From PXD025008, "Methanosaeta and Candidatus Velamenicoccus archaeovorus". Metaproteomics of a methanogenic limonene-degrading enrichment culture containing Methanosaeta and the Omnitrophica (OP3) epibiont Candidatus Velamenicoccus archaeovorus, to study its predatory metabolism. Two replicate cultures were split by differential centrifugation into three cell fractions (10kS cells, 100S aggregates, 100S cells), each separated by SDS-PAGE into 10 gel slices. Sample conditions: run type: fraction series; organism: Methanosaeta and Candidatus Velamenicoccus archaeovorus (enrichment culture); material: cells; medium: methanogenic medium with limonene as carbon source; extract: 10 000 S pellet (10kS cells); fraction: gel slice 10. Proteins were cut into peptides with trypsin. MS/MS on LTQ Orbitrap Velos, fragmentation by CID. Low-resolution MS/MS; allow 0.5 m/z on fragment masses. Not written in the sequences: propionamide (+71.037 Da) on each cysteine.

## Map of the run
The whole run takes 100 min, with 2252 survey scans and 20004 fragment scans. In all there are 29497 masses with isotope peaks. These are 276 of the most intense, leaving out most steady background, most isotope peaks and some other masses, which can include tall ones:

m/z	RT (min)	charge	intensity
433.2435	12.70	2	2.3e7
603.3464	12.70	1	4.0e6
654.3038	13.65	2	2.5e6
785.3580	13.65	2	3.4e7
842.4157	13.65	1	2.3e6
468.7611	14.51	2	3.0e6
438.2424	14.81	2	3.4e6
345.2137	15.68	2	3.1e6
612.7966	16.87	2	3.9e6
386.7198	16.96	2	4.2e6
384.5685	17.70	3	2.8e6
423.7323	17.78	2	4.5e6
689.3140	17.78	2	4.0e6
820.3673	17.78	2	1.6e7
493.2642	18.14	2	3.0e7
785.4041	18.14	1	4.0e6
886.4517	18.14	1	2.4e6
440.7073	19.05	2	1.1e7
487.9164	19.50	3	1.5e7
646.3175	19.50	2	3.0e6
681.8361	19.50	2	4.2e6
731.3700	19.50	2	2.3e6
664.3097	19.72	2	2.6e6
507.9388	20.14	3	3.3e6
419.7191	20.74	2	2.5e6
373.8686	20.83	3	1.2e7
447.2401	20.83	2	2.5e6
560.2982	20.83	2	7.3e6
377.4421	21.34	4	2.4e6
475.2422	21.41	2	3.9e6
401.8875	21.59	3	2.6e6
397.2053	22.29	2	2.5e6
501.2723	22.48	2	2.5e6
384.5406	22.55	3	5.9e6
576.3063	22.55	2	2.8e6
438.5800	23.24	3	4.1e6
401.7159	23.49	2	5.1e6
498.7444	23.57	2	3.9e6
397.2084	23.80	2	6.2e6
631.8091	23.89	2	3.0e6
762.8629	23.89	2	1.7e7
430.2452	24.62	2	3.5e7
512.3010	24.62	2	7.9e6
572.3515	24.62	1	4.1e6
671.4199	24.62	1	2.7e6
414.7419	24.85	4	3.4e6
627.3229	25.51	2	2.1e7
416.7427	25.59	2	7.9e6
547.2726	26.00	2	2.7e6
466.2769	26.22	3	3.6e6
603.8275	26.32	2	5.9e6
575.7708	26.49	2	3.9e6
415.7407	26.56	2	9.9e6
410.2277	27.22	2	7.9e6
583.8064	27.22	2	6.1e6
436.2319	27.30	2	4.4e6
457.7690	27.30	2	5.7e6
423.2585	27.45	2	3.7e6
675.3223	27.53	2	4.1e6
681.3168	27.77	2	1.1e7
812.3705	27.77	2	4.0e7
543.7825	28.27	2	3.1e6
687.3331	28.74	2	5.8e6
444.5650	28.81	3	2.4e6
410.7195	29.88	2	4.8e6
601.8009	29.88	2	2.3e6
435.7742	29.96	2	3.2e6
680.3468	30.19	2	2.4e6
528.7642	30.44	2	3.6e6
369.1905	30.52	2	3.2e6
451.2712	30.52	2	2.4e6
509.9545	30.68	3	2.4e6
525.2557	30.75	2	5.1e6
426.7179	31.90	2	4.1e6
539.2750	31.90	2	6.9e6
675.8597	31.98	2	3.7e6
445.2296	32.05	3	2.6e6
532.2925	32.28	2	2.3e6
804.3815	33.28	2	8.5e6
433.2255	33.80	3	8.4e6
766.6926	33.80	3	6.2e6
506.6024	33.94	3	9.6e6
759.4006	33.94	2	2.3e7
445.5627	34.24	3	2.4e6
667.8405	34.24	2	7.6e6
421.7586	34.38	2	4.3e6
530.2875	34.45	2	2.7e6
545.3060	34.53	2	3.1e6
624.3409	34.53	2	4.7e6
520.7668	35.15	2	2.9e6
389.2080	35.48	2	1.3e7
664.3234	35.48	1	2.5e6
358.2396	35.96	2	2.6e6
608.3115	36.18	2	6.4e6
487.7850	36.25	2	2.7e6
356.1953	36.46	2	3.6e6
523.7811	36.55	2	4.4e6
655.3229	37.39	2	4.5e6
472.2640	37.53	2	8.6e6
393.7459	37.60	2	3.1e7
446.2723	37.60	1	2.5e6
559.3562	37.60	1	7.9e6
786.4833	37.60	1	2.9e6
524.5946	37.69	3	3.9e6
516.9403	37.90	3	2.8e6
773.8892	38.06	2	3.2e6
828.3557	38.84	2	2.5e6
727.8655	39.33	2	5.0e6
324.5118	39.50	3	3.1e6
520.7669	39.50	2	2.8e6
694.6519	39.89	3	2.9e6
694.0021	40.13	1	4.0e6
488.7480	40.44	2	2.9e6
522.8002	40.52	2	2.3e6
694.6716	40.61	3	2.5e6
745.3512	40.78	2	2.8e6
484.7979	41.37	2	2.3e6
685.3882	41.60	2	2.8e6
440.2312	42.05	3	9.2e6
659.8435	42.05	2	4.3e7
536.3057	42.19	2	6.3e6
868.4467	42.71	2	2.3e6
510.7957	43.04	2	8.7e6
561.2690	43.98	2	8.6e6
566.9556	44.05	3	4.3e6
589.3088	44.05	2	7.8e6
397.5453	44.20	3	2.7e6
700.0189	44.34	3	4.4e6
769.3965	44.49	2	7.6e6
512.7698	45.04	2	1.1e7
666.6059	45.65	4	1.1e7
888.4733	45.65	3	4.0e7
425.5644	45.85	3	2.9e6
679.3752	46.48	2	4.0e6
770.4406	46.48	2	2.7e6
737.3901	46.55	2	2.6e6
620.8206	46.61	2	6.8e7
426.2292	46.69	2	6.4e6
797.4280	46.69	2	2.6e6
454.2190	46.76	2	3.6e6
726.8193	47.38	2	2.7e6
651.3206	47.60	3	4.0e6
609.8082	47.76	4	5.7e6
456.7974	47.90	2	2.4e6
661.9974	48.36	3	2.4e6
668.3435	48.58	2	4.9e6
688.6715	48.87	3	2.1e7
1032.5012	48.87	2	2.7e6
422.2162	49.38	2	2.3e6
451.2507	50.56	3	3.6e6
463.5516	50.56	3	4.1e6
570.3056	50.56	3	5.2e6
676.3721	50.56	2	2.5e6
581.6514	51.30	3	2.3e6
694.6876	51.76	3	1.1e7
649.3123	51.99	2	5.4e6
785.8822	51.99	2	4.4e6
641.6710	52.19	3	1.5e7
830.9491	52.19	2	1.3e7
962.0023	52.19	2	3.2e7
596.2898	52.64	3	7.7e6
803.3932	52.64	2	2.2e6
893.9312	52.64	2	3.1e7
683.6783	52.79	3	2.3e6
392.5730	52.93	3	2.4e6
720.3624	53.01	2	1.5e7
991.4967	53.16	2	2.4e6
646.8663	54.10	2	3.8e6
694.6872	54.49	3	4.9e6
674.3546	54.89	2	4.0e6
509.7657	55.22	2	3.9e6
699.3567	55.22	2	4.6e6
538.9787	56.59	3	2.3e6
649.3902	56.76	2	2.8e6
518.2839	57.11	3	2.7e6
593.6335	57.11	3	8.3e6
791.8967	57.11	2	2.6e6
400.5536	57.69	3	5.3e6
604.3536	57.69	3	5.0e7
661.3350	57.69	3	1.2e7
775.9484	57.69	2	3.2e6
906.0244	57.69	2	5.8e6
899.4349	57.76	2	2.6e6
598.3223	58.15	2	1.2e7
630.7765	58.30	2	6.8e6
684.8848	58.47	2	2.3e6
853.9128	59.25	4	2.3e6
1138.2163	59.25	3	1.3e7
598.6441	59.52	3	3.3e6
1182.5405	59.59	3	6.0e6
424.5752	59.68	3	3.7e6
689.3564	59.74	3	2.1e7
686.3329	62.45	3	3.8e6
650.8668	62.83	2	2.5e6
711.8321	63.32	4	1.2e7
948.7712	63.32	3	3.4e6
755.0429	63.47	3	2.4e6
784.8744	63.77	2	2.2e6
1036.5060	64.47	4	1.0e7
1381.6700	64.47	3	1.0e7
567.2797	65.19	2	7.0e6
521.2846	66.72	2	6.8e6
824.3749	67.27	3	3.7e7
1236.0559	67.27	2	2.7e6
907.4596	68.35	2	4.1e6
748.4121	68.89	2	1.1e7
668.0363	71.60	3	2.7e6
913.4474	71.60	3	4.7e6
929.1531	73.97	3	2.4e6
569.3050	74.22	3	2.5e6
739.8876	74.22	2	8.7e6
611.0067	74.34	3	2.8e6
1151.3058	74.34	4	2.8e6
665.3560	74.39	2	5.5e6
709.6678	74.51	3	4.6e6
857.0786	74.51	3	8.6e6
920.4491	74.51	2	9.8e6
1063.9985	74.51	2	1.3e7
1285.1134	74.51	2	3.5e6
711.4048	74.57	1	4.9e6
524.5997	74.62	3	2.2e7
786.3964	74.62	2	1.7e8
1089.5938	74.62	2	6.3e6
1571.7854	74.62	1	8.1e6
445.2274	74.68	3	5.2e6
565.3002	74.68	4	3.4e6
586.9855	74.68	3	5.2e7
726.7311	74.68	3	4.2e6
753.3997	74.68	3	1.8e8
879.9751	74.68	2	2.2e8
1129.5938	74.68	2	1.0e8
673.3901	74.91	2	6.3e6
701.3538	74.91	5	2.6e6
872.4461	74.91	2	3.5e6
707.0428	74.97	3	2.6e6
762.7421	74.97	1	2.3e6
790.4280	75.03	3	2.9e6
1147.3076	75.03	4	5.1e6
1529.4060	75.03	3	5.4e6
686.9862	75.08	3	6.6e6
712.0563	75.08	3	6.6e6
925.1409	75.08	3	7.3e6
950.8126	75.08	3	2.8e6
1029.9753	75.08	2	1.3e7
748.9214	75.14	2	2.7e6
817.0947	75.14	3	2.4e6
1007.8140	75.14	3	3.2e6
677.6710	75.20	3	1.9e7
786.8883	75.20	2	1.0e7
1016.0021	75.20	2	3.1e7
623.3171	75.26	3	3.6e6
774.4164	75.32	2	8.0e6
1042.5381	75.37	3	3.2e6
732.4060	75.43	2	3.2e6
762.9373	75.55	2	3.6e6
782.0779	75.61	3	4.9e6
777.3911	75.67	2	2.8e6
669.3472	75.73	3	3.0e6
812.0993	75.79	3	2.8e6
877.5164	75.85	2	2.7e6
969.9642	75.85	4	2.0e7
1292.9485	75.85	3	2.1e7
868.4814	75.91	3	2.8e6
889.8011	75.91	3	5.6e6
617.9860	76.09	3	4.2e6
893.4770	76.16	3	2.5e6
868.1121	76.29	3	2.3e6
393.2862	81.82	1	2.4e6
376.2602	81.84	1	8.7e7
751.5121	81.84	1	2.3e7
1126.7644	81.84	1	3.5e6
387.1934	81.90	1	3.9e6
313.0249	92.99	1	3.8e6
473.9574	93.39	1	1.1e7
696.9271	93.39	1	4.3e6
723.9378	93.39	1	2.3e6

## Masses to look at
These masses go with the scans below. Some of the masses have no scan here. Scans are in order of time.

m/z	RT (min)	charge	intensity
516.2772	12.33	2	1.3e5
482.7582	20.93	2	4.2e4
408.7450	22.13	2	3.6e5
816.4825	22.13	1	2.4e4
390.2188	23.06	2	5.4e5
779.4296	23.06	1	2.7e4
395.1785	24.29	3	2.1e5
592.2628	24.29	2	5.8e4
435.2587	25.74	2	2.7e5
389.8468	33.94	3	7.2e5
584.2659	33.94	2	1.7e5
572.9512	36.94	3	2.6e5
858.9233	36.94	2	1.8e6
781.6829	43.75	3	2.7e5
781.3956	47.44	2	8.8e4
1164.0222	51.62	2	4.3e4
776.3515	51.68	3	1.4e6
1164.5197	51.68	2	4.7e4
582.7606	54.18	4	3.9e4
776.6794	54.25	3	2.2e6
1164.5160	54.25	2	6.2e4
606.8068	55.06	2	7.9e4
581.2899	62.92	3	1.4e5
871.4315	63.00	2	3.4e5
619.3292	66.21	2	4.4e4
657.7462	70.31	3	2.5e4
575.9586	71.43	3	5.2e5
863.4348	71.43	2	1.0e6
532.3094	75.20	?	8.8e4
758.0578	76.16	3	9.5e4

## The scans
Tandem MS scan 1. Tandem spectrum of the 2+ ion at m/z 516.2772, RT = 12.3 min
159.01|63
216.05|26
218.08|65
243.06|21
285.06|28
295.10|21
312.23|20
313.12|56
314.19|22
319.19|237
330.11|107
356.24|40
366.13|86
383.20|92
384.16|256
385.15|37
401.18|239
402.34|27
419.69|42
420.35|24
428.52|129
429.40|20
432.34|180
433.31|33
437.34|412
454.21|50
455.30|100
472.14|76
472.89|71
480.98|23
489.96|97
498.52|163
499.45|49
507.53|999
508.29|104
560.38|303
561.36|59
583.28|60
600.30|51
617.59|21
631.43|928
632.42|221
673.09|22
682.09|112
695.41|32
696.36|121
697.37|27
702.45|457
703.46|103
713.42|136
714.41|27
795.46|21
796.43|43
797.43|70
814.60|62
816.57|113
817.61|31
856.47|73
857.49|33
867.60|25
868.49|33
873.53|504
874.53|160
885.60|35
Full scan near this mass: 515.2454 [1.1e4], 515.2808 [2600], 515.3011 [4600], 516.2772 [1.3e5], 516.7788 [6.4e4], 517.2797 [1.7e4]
Suggested sequence: SAGNAAQITAK [99%]
Marked peaks:
216.05	b3
218.08	y2
312.23	b4-18
313.12	b4-17
319.19	y3
330.11	b4
383.20	b5-18
384.16	b5-17
385.15	b5-17 13C
401.18	b5
402.34	b5 13C
428.52	y9-18(2+)
432.34	y4
433.31	y4 13C
437.34	y9(2+)
454.21	b6-18
455.30	b6-17
507.53	p-18(2+)
560.38	y5
561.36	y5 13C
583.28	b7-17
600.30	b7
631.43	y6
632.42	y6 13C
695.41	b8-18
696.36	b8-17
697.37	b8-17 13C
702.45	y7
703.46	y7 13C
713.42	b8
714.41	b8 13C
796.43	b9-18
797.43	b9-17
816.57	y8
817.61	y8 13C
856.47	y9-17
868.49	b10-17
873.53	y9
874.53	y9 13C
885.60	b10

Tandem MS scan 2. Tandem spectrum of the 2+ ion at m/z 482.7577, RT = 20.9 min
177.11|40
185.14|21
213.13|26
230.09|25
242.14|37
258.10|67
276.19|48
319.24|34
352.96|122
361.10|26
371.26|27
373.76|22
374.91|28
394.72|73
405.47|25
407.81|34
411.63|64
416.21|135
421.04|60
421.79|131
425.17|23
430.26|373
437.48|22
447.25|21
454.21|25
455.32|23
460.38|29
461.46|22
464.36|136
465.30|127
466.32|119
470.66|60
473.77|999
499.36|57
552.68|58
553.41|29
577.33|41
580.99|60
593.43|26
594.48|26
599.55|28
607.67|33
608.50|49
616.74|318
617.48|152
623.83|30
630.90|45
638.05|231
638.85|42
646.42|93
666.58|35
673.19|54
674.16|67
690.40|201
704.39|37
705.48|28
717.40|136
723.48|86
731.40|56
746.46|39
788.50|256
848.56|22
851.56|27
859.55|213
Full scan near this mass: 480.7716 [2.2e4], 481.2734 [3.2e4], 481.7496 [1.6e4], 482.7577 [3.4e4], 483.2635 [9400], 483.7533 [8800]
Suggested sequence: IKEQFAAAS [99%]
Marked peaks:
177.11	y2
319.24	y4
371.26	b3
430.26	b8(2+)
466.32	y5
473.77	p-18(2+)
499.36	b4
577.33	y6-17
646.42	b5
717.40	b6
723.48	y7
788.50	b7
851.56	y8
859.55	b8

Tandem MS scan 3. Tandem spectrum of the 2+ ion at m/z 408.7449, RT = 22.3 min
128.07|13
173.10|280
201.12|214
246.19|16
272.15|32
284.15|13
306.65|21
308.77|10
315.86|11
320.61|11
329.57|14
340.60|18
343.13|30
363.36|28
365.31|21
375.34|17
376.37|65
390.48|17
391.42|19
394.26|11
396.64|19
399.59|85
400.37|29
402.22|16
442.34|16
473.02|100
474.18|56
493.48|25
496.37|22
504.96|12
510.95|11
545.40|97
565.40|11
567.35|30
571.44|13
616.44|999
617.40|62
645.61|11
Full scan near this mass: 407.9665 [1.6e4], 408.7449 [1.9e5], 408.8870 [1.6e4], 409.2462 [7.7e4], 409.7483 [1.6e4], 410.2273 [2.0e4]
Suggested sequence: SIAAVEVK [99%]
Marked peaks:
173.10	a2
201.12	b2
272.15	b3
343.13	b4
365.31	y7(2+)
399.59	p-18(2+)
545.40	y5
616.44	y6
617.40	y6 13C

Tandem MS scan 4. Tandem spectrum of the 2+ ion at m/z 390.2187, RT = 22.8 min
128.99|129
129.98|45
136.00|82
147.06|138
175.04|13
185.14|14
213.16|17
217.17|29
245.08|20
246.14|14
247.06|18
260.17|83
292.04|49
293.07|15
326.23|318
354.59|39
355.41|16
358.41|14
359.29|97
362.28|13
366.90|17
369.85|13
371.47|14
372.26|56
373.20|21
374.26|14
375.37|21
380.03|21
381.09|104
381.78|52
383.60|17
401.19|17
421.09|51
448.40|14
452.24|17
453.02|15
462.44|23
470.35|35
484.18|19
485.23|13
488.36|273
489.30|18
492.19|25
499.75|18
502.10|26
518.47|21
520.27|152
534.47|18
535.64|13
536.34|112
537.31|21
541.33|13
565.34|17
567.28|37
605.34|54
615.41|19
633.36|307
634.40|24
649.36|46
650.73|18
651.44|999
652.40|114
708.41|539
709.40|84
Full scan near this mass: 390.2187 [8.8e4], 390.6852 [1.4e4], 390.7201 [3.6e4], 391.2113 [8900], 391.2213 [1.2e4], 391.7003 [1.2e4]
Suggested sequence: AGYEVIK [99%]
Marked peaks:
128.99	b2
136.00	immonium Y
147.06	y1
260.17	y2
292.04	b3
326.23	y5(2+)
359.29	y3
381.09	p-18(2+)
421.09	b4
470.35	y4-18
488.36	y4
489.30	y4 13C
520.27	b5
605.34	a6
633.36	b6
651.44	y5
652.40	y5 13C
708.41	y6
709.40	y6 13C

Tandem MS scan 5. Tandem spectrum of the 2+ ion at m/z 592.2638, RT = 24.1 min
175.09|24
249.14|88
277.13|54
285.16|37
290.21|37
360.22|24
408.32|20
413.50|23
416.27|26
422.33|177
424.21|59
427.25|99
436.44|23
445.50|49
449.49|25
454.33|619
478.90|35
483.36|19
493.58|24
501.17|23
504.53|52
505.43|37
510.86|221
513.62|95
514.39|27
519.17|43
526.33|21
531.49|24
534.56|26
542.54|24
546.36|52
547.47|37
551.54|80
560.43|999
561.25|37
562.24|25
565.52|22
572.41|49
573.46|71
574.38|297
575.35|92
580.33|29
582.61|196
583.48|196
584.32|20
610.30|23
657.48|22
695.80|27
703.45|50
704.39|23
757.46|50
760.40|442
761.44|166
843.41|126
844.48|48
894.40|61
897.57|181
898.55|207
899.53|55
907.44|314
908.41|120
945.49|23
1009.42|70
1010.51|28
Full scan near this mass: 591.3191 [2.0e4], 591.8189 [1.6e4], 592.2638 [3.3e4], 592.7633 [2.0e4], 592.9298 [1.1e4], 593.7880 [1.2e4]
Suggested sequence: YLM[Oxidation]GEFHDR [99%]
Marked peaks:
175.09	y1
249.14	a2
277.13	b2
290.21	y2
424.21	b3
427.25	y3
454.33	y7(2+)
510.86	y8(2+)
574.38	y4
575.35	y4 13C
610.30	b5
703.45	y5
704.39	y5 13C
757.46	b6
760.40	y6
761.44	y6 13C
894.40	b7
907.44	y7
908.41	y7 13C
1009.42	b8
1010.51	b8 13C

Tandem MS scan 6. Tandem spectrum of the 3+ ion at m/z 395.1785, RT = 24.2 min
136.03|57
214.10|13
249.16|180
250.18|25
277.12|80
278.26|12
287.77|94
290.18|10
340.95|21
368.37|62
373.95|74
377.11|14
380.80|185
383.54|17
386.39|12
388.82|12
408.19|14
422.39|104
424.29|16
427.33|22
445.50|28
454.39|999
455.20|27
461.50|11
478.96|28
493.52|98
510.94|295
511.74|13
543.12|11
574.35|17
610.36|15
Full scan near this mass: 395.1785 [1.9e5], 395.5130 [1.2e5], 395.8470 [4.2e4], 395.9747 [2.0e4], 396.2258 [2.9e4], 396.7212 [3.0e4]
The same neutral mass as scan 5, at another charge and at about the same time. The peaks in common include scan 5's b2, b5, y3, y4, y7(2+) and y8(2+).
Suggested sequence: YLM[Oxidation]GEFHDR [99%]
Marked peaks:
249.16	a2
277.12	b2
287.77	y4(2+)
340.95	y8(3+)
380.80	y6(2+)
427.33	y3
445.50	y7-18(2+)
454.39	y7(2+)
510.94	y8(2+)
574.35	y4
610.36	b5

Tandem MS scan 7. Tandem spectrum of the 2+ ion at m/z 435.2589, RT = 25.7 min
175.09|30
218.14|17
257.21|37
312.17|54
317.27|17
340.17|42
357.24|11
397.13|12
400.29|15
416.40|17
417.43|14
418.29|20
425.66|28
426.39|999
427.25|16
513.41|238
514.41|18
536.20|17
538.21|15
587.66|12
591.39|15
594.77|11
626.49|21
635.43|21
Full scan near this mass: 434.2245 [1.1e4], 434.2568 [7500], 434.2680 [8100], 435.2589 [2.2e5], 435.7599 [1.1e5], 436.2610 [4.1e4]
Suggested sequence: QDIPVVAK [99%]
Marked peaks:
257.21	y5(2+)
340.17	b3-17
426.39	p-18(2+)
513.41	y5
514.41	y5 13C
626.49	y6
635.43	b6-17

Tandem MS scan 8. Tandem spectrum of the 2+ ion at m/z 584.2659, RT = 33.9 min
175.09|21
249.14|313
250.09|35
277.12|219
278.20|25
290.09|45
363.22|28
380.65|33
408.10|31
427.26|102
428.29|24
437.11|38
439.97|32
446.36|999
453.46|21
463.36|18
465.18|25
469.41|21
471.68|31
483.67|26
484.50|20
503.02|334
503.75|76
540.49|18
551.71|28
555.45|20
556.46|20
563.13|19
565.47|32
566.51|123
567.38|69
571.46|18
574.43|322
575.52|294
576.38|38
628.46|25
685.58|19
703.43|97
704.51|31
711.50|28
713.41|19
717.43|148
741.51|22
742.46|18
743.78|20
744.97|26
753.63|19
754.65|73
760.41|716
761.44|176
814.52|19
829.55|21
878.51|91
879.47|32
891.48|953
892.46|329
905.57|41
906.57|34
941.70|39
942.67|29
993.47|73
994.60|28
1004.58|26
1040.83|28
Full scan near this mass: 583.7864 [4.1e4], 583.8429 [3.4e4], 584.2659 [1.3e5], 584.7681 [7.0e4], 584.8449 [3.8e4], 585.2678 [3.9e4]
Against scan 5, the neutral mass is about 16.00 Da lighter. Shared peaks include scan 5's b2, y1, y2, y3, y4, y5 and y6. Shifted by that mass, divided by the ion's charge: scan 5's b6 to 741.51, b7 to 878.51, b8 to 993.47, y7 to 891.48, y7(2+) to 446.36.
Suggested sequence: YLMGEFHDR [99%]
Marked peaks:
175.09	y1
249.14	a2
277.12	b2
290.09	y2
427.26	y3
428.29	y3 13C
446.36	y7(2+)
465.18	b4
503.02	y8(2+)
574.43	y4
703.43	y5
704.51	y5 13C
741.51	b6
760.41	y6
761.44	y6 13C
878.51	b7
879.47	b7 13C
891.48	y7
892.46	y7 13C
993.47	b8
994.60	b8 13C
1004.58	y8

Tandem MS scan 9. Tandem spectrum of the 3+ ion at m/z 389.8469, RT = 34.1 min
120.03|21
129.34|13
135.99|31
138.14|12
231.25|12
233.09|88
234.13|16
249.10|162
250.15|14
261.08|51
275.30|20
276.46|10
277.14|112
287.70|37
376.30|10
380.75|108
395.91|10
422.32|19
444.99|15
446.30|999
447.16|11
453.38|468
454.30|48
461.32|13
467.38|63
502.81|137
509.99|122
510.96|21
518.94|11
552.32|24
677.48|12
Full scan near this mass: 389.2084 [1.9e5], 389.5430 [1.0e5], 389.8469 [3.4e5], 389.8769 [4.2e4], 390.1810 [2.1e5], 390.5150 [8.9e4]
The same neutral mass as scan 8, in a different charge state and at about the same time. Recurring here: scan 8's b2, y7(2+) and y8(2+).
Suggested sequence: YLMGEFHDR [98%]
Marked peaks:
120.03	immonium F
233.09	b4(2+)
249.10	a2
277.14	b2
287.70	y4(2+)
380.75	y6(2+)
446.30	y7(2+)
502.81	y8(2+)

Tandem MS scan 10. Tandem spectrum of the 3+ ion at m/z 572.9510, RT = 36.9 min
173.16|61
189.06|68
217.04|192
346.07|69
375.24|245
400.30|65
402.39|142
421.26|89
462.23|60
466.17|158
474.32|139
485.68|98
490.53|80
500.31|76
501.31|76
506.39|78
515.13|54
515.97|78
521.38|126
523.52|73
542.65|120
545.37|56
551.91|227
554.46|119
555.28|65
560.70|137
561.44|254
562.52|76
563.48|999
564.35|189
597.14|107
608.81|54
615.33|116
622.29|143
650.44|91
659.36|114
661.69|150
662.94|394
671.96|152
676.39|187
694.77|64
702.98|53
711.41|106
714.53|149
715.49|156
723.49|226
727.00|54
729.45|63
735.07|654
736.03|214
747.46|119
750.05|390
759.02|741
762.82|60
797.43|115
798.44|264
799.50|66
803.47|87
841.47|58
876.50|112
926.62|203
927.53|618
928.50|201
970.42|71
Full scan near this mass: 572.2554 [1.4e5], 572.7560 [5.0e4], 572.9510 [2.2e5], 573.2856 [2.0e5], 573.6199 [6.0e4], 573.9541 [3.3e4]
Suggested sequence: SLAGATNPEEADSVSIR [99%]
Marked peaks:
173.16	a2
375.24	y3
400.30	b5
421.26	b9(2+)
474.32	y4
485.68	b10(2+)
521.38	b11(2+)
551.91	y10(2+)
561.44	y5
562.52	y5 13C
608.81	y11(2+)
615.33	b7
622.29	b13(2+)
650.44	y12-18(2+)
659.36	y12(2+) or y6-17
662.94	b14-18(2+)
671.96	b14(2+)
676.39	y6
694.77	y13(2+)
714.53	y14-18(2+)
715.49	b15(2+)
723.49	y14(2+)
729.45	y7-18
747.46	y7
750.05	y15-18(2+)
759.02	y15(2+)
841.47	b9
876.50	y8
970.42	b10

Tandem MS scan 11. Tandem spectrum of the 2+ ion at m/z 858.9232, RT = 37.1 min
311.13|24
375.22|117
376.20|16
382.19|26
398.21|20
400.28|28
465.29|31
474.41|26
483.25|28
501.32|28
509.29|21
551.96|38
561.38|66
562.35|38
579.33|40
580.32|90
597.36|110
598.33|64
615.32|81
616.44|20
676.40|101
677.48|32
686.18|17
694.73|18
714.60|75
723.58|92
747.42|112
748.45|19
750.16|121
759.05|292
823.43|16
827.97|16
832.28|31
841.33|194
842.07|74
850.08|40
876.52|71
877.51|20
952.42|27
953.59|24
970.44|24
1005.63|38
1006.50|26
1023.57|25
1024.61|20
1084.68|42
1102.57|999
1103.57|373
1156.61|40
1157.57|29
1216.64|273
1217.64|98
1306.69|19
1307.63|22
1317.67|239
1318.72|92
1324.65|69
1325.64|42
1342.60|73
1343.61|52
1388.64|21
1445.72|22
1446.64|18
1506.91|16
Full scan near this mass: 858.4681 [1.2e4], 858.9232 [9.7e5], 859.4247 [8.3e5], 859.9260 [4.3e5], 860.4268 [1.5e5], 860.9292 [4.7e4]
Same neutral mass as scan 10, at another charge and at about the same time. Recurring here: that scan's y4, y5, y6, y7, y8, y10(2+), y14(2+) and y15(2+).
Suggested sequence: SLAGATNPEEADSVSIR [99%]
Marked peaks:
311.13	b4-18
375.22	y3
376.20	y3 13C
382.19	b5-18
400.28	b5
474.41	y4
483.25	b6-18
501.32	b6
551.96	y10(2+)
561.38	y5
597.36	b7-18
615.32	b7
616.44	b7 13C
676.40	y6
677.48	y6 13C
723.58	y14(2+)
747.42	y7
748.45	y7 13C
750.16	y15-18(2+)
759.05	y15(2+)
823.43	b9-18
841.33	b9
850.08	p-18(2+)
876.52	y8
877.51	y8 13C
952.42	b10-18
970.44	b10
1005.63	y9
1006.50	y9 13C
1023.57	b11-18
1084.68	y10-18
1102.57	y10
1103.57	y10 13C
1156.61	b12
1157.57	b12 13C
1216.64	y11
1217.64	y11 13C
1317.67	y12
1318.72	y12 13C
1324.65	b14-18
1342.60	b14
1343.61	b14 13C
1388.64	y13
1445.72	y14
1446.64	y14 13C

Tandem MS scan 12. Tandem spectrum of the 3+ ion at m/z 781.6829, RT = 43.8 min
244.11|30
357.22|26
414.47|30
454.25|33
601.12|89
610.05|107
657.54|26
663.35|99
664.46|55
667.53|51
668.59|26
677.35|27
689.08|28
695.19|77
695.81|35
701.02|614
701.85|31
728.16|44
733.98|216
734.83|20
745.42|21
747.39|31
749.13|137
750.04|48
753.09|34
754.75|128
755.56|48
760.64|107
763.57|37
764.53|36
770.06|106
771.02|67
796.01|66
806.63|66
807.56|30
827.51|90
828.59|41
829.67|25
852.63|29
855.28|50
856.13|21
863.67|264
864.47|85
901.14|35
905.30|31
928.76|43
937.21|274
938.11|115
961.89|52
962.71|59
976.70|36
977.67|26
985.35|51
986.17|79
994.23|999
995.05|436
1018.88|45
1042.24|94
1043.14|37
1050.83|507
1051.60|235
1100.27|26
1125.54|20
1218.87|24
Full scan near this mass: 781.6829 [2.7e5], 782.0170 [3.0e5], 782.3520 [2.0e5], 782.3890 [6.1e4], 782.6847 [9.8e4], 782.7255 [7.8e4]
Suggested sequence: SGVLNM[Oxidation]NDYDGNGYYFNAGKK [99%]
Marked peaks:
244.11	b3
357.22	b4
454.25	b5-17
610.05	y11(2+)
663.35	y17(3+)
667.53	y12(2+)
677.35	b13(2+)
701.02	y18(3+)
733.98	y19(3+)
749.13	y13(2+)
806.63	y14(2+)
827.51	y7
828.59	y7 13C
863.67	y15(2+)
937.21	y16(2+)
994.23	y17(2+)
1050.83	y18(2+)
1100.27	y19(2+)
1125.54	b10

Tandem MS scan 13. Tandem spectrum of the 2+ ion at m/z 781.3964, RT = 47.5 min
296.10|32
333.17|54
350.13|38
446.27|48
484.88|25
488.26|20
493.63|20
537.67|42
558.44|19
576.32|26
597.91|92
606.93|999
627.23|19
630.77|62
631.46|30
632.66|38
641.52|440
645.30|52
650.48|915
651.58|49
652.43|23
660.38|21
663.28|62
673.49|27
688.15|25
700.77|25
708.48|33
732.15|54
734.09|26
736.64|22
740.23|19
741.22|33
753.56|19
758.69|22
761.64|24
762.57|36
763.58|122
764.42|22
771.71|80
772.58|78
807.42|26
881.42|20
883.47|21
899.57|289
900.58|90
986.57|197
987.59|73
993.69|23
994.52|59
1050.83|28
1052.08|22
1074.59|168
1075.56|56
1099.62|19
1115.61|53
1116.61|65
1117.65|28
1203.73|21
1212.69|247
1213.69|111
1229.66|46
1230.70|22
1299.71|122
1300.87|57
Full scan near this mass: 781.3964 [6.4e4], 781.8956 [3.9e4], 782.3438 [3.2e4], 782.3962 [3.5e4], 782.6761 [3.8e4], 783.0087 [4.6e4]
Suggested sequence: VYSPESPENILGTR [99%]
Marked peaks:
350.13	b3
446.27	y4
576.32	b5
597.91	y11-18(2+)
606.93	y11(2+)
641.52	y12-18(2+)
645.30	b6-18
650.48	y12(2+)
663.28	b6
673.49	y6
899.57	y8
900.58	y8 13C
986.57	y9
987.59	y9 13C
1099.62	b10-17
1115.61	y10
1116.61	b10
1117.65	b10 13C
1212.69	y11
1213.69	y11 13C
1229.66	b11
1230.70	b11 13C
1299.71	y12
1300.87	y12 13C

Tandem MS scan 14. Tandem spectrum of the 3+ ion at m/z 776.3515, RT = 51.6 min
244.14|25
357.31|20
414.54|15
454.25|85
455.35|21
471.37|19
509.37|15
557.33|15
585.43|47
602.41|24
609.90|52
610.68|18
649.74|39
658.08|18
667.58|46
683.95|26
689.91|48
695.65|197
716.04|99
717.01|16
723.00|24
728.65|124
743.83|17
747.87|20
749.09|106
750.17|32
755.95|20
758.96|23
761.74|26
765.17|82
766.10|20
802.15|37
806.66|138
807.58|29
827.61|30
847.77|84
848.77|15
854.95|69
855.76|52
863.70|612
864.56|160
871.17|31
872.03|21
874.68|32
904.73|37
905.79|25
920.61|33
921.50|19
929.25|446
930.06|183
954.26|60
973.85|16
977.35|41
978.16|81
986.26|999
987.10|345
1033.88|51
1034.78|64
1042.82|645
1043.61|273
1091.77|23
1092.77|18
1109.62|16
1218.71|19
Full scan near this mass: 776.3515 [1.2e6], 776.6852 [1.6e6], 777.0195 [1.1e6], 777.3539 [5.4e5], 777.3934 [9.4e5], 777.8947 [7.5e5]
Compared with scan 12, the neutral mass is about 15.99 Da lighter. Shared peaks include scan 12's b3, y7, y11(2+), y12(2+), y13(2+), y14(2+) and y15(2+). Moved by the same mass, divided by the ion's charge: that scan's y16(2+) to 929.25, y17(2+) to 986.26, y18(2+) to 1042.82, y18(3+) to 695.65, y19(3+) to 728.65.
Suggested sequence: SGVLNMNDYDGNGYYFNAGKK [99%]
Marked peaks:
244.14	b3
454.25	b5-17
455.35	b5-17 13C
602.41	b6
609.90	y11(2+)
667.58	y12(2+)
695.65	y18(3+)
716.04	b7
717.01	b7 13C
728.65	y19(3+)
749.09	y13(2+)
806.66	y14(2+)
827.61	y7
863.70	y15(2+)
929.25	y16(2+)
986.26	y17(2+)
1042.82	y18(2+)

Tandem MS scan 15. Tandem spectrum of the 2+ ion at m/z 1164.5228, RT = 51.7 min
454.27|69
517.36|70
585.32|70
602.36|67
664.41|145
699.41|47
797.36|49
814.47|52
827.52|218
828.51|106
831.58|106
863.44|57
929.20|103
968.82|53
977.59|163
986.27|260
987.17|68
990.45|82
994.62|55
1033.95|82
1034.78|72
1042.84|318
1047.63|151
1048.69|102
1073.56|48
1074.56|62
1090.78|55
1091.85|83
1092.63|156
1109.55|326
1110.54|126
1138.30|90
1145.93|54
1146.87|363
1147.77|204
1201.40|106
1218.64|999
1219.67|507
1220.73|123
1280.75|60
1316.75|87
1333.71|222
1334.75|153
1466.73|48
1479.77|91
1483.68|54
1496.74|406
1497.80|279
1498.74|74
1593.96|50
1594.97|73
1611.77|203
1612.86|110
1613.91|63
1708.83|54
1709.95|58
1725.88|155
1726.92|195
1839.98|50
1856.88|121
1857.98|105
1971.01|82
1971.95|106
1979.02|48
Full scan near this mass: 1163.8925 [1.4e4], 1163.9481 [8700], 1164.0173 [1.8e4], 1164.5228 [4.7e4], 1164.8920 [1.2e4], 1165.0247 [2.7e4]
Suggested sequence: SGVLNMNDYDGNGYYFNAGKK isolated at M+1 [99%]
Marked peaks:
454.27	b5-17
517.36	y5
585.32	b6-17
602.36	b6
664.41	y6
699.41	b7-17
814.47	b8-17
827.52	y7
828.51	y7 13C
831.58	b8
863.44	y15(2+)
929.20	y16(2+)
977.59	b9-17
986.27	y17(2+)
990.45	y8
994.62	b9
1042.84	y18(2+)
1047.63	y9
1048.69	y9 13C
1109.55	b10
1110.54	b10 13C
1218.64	y11
1219.67	y11 13C
1280.75	b12
1316.75	y12-17
1333.71	y12
1334.75	y12 13C
1479.77	y13-17
1483.68	b14-17
1496.74	y13
1497.80	y13 13C
1611.77	y14
1612.86	y14 13C
1708.83	y15-17
1709.95	y15-17 13C
1725.88	y15
1726.92	y15 13C
1839.98	y16-17
1856.88	y16
1857.98	y16 13C
1971.01	y17
1971.95	y17 13C
1979.02	b18-17

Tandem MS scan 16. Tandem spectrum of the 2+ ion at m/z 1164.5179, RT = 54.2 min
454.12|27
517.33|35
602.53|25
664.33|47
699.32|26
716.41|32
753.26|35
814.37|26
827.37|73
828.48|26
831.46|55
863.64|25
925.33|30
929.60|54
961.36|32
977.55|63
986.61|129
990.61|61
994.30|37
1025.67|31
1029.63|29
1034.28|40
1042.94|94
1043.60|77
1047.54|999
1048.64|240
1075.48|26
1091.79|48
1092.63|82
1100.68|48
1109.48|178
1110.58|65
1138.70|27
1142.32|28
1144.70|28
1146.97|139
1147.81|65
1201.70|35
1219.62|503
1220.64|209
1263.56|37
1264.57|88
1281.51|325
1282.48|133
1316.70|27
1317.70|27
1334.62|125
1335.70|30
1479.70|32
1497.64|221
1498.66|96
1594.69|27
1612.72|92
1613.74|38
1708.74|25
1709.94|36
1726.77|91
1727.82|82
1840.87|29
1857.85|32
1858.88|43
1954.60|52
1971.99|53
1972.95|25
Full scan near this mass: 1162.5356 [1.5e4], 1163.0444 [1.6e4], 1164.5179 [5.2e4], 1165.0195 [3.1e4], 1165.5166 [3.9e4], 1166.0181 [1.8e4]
Compared with scan 14, this peptide measures about 0.99 Da heavier. Recurring here: that scan's b7, y7, y16(2+), y17(2+) and y18(2+).
Suggested sequence: SGVLNMNDYDGN[Deamidated]GYYFNAGKK [99%]
Marked peaks:
454.12	b5-17
517.33	y5
664.33	y6
699.32	b7-17
716.41	b7
814.37	b8-17
827.37	y7
828.48	y7 13C
831.46	b8
929.60	y16(2+)
986.61	y17(2+)
990.61	y8
994.30	b9
1029.63	y9-18
1042.94	y18(2+)
1047.54	y9
1048.64	y9 13C
1092.63	y19(2+)
1109.48	b10
1110.58	b10 13C
1219.62	y11
1220.64	y11 13C
1263.56	b12-18
1264.57	b12-17
1281.51	b12
1282.48	b12 13C
1316.70	y12-18
1317.70	y12-18 13C
1334.62	y12
1335.70	y12 13C
1479.70	y13-18
1497.64	y13
1498.66	y13 13C
1594.69	y14-18
1612.72	y14
1613.74	y14 13C
1708.74	y15-18
1726.77	y15
1727.82	y15 13C
1840.87	y16-17
1857.85	y16
1858.88	y16 13C

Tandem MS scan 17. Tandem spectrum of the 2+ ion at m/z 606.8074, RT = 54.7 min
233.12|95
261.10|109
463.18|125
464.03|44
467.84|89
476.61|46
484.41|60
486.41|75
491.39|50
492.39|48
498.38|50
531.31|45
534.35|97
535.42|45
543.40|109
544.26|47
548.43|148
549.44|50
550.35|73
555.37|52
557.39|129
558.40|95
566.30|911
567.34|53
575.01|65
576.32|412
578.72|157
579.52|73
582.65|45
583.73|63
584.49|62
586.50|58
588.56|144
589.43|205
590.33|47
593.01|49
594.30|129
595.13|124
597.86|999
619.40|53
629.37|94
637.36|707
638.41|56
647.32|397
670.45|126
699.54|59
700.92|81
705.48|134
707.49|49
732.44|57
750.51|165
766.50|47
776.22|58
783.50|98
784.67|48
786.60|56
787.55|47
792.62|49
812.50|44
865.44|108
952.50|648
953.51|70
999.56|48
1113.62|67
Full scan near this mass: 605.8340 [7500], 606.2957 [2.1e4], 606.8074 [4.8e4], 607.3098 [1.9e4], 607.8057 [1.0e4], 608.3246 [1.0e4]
Suggested sequence: LFSDIAPM[Oxidation]FR [99%]
Marked peaks:
233.12	a2
261.10	b2
463.18	b4
464.03	b4 13C
467.84	y8-18(2+)
550.35	y9(2+)
566.30	y4
567.34	y4 13C
576.32	b5
597.86	p-18(2+)
629.37	b6-18
637.36	y5
638.41	y5 13C
647.32	b6
732.44	y6-18
750.51	y6
865.44	y7
952.50	y8
953.51	y8 13C

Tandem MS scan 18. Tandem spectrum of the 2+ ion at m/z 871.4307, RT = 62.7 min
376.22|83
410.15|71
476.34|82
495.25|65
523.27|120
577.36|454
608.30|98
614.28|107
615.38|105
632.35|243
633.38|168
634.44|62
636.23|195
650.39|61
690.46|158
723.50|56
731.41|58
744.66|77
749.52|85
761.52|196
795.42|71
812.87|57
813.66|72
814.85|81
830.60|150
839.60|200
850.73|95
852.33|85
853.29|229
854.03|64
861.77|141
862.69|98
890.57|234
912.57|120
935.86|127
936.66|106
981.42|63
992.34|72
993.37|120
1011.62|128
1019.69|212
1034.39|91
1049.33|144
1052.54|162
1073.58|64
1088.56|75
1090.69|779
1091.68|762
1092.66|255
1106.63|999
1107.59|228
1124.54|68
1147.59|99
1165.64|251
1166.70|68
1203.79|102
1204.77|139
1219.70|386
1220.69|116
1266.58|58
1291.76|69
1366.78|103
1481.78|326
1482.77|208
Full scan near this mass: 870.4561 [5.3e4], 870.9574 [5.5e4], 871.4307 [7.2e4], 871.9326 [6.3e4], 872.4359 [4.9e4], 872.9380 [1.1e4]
Suggested sequence: IM[Oxidation]DFLSEEAITTDLK [99%]
Marked peaks:
376.22	b3
476.34	y4
495.25	a4
523.27	b4
577.36	y5
608.30	a5
636.23	b5
690.46	y6
723.50	b6
761.52	y7
852.33	b7
890.57	y8
981.42	b8
1019.69	y9
1052.54	b9
1088.56	y10-18
1106.63	y10
1107.59	y10 13C
1147.59	b10-18
1165.64	b10
1166.70	b10 13C
1219.70	y11
1220.69	y11 13C
1266.58	b11
1366.78	y12
1481.78	y13
1482.77	b13

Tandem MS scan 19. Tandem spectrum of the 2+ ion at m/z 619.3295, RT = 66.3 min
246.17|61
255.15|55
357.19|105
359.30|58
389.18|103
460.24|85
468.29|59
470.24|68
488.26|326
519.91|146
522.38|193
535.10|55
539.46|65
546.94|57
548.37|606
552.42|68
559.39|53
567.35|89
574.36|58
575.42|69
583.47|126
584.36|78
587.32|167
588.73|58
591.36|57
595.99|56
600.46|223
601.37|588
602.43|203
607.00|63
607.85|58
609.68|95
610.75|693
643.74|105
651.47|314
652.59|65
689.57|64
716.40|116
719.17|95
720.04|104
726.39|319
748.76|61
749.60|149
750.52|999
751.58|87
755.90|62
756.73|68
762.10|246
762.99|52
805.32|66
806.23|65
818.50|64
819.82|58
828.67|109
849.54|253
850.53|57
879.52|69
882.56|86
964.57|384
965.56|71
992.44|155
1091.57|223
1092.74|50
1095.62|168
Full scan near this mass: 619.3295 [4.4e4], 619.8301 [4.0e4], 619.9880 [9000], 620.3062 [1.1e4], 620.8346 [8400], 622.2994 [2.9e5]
Suggested sequence: AAMDVVEYLVK [99%]
Marked peaks:
359.30	y3
389.18	b4
460.24	a5
470.24	b5-18
488.26	b5
522.38	y4
548.37	y9(2+)
559.39	a6
587.32	b6
610.75	p-18(2+)
651.47	y5
652.59	y5 13C
716.40	b7
750.52	y6
751.58	y6 13C
849.54	y7
850.53	y7 13C
879.52	b8
964.57	y8
965.56	y8 13C
992.44	b9
1091.57	b10
1092.74	b10 13C
1095.62	y9

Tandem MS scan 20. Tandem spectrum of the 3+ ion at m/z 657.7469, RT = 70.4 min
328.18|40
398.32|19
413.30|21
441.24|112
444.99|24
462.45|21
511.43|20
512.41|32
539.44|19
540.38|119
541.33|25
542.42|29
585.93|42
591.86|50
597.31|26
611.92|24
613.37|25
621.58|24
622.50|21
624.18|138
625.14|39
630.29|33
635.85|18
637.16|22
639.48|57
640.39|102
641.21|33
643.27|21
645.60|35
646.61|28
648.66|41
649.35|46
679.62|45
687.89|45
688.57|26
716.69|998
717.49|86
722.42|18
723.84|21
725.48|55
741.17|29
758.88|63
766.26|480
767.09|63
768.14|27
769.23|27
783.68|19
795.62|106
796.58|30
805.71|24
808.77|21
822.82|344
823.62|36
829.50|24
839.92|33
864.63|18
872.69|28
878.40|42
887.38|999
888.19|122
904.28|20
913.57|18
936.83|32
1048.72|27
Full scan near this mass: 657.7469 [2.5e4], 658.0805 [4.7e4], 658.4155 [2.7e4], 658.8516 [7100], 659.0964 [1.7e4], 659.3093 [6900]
Suggested sequence: VVELVGQPLLKPLIDIPK [99%]
Marked peaks:
328.18	b3
441.24	b4
540.38	b5
541.33	b5 13C
597.31	b6
624.18	y11(2+)
716.69	y13(2+)
725.48	b7
766.26	y14(2+)
795.62	y7
796.58	y7 13C
822.82	y15(2+)
887.38	y16(2+)
936.83	y17(2+)
1048.72	b10

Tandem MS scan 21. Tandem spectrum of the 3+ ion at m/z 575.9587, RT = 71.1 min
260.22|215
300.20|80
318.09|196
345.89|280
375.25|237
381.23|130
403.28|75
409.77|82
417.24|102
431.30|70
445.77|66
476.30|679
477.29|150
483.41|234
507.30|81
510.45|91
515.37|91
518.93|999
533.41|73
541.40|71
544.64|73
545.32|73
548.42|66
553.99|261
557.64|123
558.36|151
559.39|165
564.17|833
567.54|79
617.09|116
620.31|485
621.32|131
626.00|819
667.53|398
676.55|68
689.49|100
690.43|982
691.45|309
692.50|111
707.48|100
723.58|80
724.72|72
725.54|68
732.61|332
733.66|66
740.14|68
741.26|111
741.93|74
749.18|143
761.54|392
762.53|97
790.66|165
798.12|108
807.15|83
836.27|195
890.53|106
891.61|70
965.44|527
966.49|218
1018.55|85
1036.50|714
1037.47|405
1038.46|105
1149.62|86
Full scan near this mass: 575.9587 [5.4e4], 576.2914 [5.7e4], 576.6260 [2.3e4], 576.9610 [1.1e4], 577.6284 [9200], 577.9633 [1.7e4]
Relative to scan 18, the neutral mass is about 15.99 Da lighter. Recurring here: scan 18's y4, y6, y7 and y8. Moved by the same mass: scan 18's b4 to 507.30, b5 to 620.31, b6 to 707.48, b7 to 836.27, b8 to 965.44.
Suggested sequence: IMDFLSEEAITTDLK [99%]
Marked peaks:
260.22	y2
345.89	y6(2+)
375.25	y3
381.23	y7(2+)
409.77	b7-18(2+)
445.77	y8(2+)
476.30	y4
477.29	y4 13C
483.41	b8(2+)
507.30	b4
510.45	y9(2+)
518.93	b9(2+)
553.99	y10(2+)
559.39	y5-18
620.31	b5
621.32	b5 13C
626.00	b11(2+)
667.53	b12-18(2+)
676.55	b12(2+)
690.43	y6
691.45	y6 13C
707.48	b6
741.26	y13(2+)
761.54	y7
762.53	y7 13C
790.66	b14(2+)
807.15	y14(2+)
836.27	b7
890.53	y8
891.61	y8 13C
965.44	b8
966.49	b8 13C
1036.50	b9
1037.47	b9 13C
1149.62	b10

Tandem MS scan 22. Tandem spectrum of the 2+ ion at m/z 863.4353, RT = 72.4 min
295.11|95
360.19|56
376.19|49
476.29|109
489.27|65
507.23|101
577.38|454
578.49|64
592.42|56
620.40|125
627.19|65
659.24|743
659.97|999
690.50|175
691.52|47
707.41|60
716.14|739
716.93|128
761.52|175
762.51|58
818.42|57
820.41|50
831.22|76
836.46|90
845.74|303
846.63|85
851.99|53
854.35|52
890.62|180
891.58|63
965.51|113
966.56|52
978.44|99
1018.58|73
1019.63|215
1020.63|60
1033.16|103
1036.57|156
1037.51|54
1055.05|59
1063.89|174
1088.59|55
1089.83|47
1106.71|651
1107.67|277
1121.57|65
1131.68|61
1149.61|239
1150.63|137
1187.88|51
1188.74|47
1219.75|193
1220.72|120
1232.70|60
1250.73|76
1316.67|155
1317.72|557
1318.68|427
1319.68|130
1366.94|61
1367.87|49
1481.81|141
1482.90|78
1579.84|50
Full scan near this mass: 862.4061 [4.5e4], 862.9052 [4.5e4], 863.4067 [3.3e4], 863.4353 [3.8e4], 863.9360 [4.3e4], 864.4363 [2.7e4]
The same neutral mass as scan 21, in a different charge state. The peaks in common include scan 21's b7, b8, b9, b10, y4, y6, y7 and y8.
Suggested sequence: IMDFLSEEAITTDLK [99%]
Marked peaks:
360.19	b3
476.29	y4
489.27	b4-18
507.23	b4
577.38	y5
578.49	y5 13C
592.42	a5
620.40	b5
690.50	y6
691.52	y6 13C
707.41	b6
761.52	y7
762.51	y7 13C
818.42	b7-18
836.46	b7
890.62	y8
891.58	y8 13C
965.51	b8
966.56	b8 13C
1018.58	b9-18
1019.63	y9
1020.63	y9 13C
1036.57	b9
1037.51	b9 13C
1088.59	y10-18
1106.71	y10
1107.67	y10 13C
1121.57	a10
1131.68	b10-18
1149.61	b10
1150.63	b10 13C
1219.75	y11
1220.72	y11 13C
1232.70	b11-18
1250.73	b11
1366.94	y12
1367.87	y12 13C
1481.81	y13
1482.90	y13 13C
1579.84	b14

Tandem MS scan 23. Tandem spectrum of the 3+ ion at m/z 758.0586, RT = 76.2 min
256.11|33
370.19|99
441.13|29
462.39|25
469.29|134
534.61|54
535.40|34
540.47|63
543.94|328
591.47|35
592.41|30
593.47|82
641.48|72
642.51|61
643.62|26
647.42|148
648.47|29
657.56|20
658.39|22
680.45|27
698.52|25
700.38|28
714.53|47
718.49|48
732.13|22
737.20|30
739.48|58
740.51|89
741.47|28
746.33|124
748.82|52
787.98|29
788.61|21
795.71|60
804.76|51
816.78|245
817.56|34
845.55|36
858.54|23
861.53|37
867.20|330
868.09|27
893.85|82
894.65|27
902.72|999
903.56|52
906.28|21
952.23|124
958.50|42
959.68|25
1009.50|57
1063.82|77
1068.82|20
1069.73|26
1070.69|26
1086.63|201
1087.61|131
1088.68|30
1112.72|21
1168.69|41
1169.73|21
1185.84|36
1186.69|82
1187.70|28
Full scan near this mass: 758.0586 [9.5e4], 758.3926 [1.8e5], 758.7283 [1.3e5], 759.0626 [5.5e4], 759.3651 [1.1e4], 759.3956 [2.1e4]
Suggested sequence: no confident match

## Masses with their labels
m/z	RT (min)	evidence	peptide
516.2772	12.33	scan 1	SAGNAAQITAK
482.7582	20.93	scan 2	IKEQFAAAS
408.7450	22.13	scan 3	SIAAVEVK
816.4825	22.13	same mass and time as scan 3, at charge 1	SIAAVEVK
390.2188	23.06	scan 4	AGYEVIK
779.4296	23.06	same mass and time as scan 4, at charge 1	AGYEVIK
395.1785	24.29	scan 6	YLM[Oxidation]GEFHDR
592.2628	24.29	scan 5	YLM[Oxidation]GEFHDR
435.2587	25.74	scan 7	QDIPVVAK
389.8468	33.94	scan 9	YLMGEFHDR
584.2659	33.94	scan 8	YLMGEFHDR
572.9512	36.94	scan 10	SLAGATNPEEADSVSIR
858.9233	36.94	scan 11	SLAGATNPEEADSVSIR
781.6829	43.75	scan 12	SGVLNM[Oxidation]NDYDGNGYYFNAGKK
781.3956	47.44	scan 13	VYSPESPENILGTR
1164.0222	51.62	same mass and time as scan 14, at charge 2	SGVLNMNDYDGNGYYFNAGKK
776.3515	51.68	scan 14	SGVLNMNDYDGNGYYFNAGKK
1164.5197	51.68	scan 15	SGVLNMNDYDGNGYYFNAGKK isolated at M+1
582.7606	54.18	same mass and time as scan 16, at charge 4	SGVLNMNDYDGN[Deamidated]GYYFNAGKK
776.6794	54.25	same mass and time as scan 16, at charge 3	SGVLNMNDYDGN[Deamidated]GYYFNAGKK
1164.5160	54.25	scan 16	SGVLNMNDYDGN[Deamidated]GYYFNAGKK
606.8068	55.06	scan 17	LFSDIAPM[Oxidation]FR
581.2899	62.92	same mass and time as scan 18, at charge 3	IM[Oxidation]DFLSEEAITTDLK
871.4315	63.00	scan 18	IM[Oxidation]DFLSEEAITTDLK
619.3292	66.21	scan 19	AAMDVVEYLVK
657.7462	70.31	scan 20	VVELVGQPLLKPLIDIPK
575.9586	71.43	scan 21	IMDFLSEEAITTDLK
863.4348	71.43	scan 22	IMDFLSEEAITTDLK
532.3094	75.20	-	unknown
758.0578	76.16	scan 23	unknown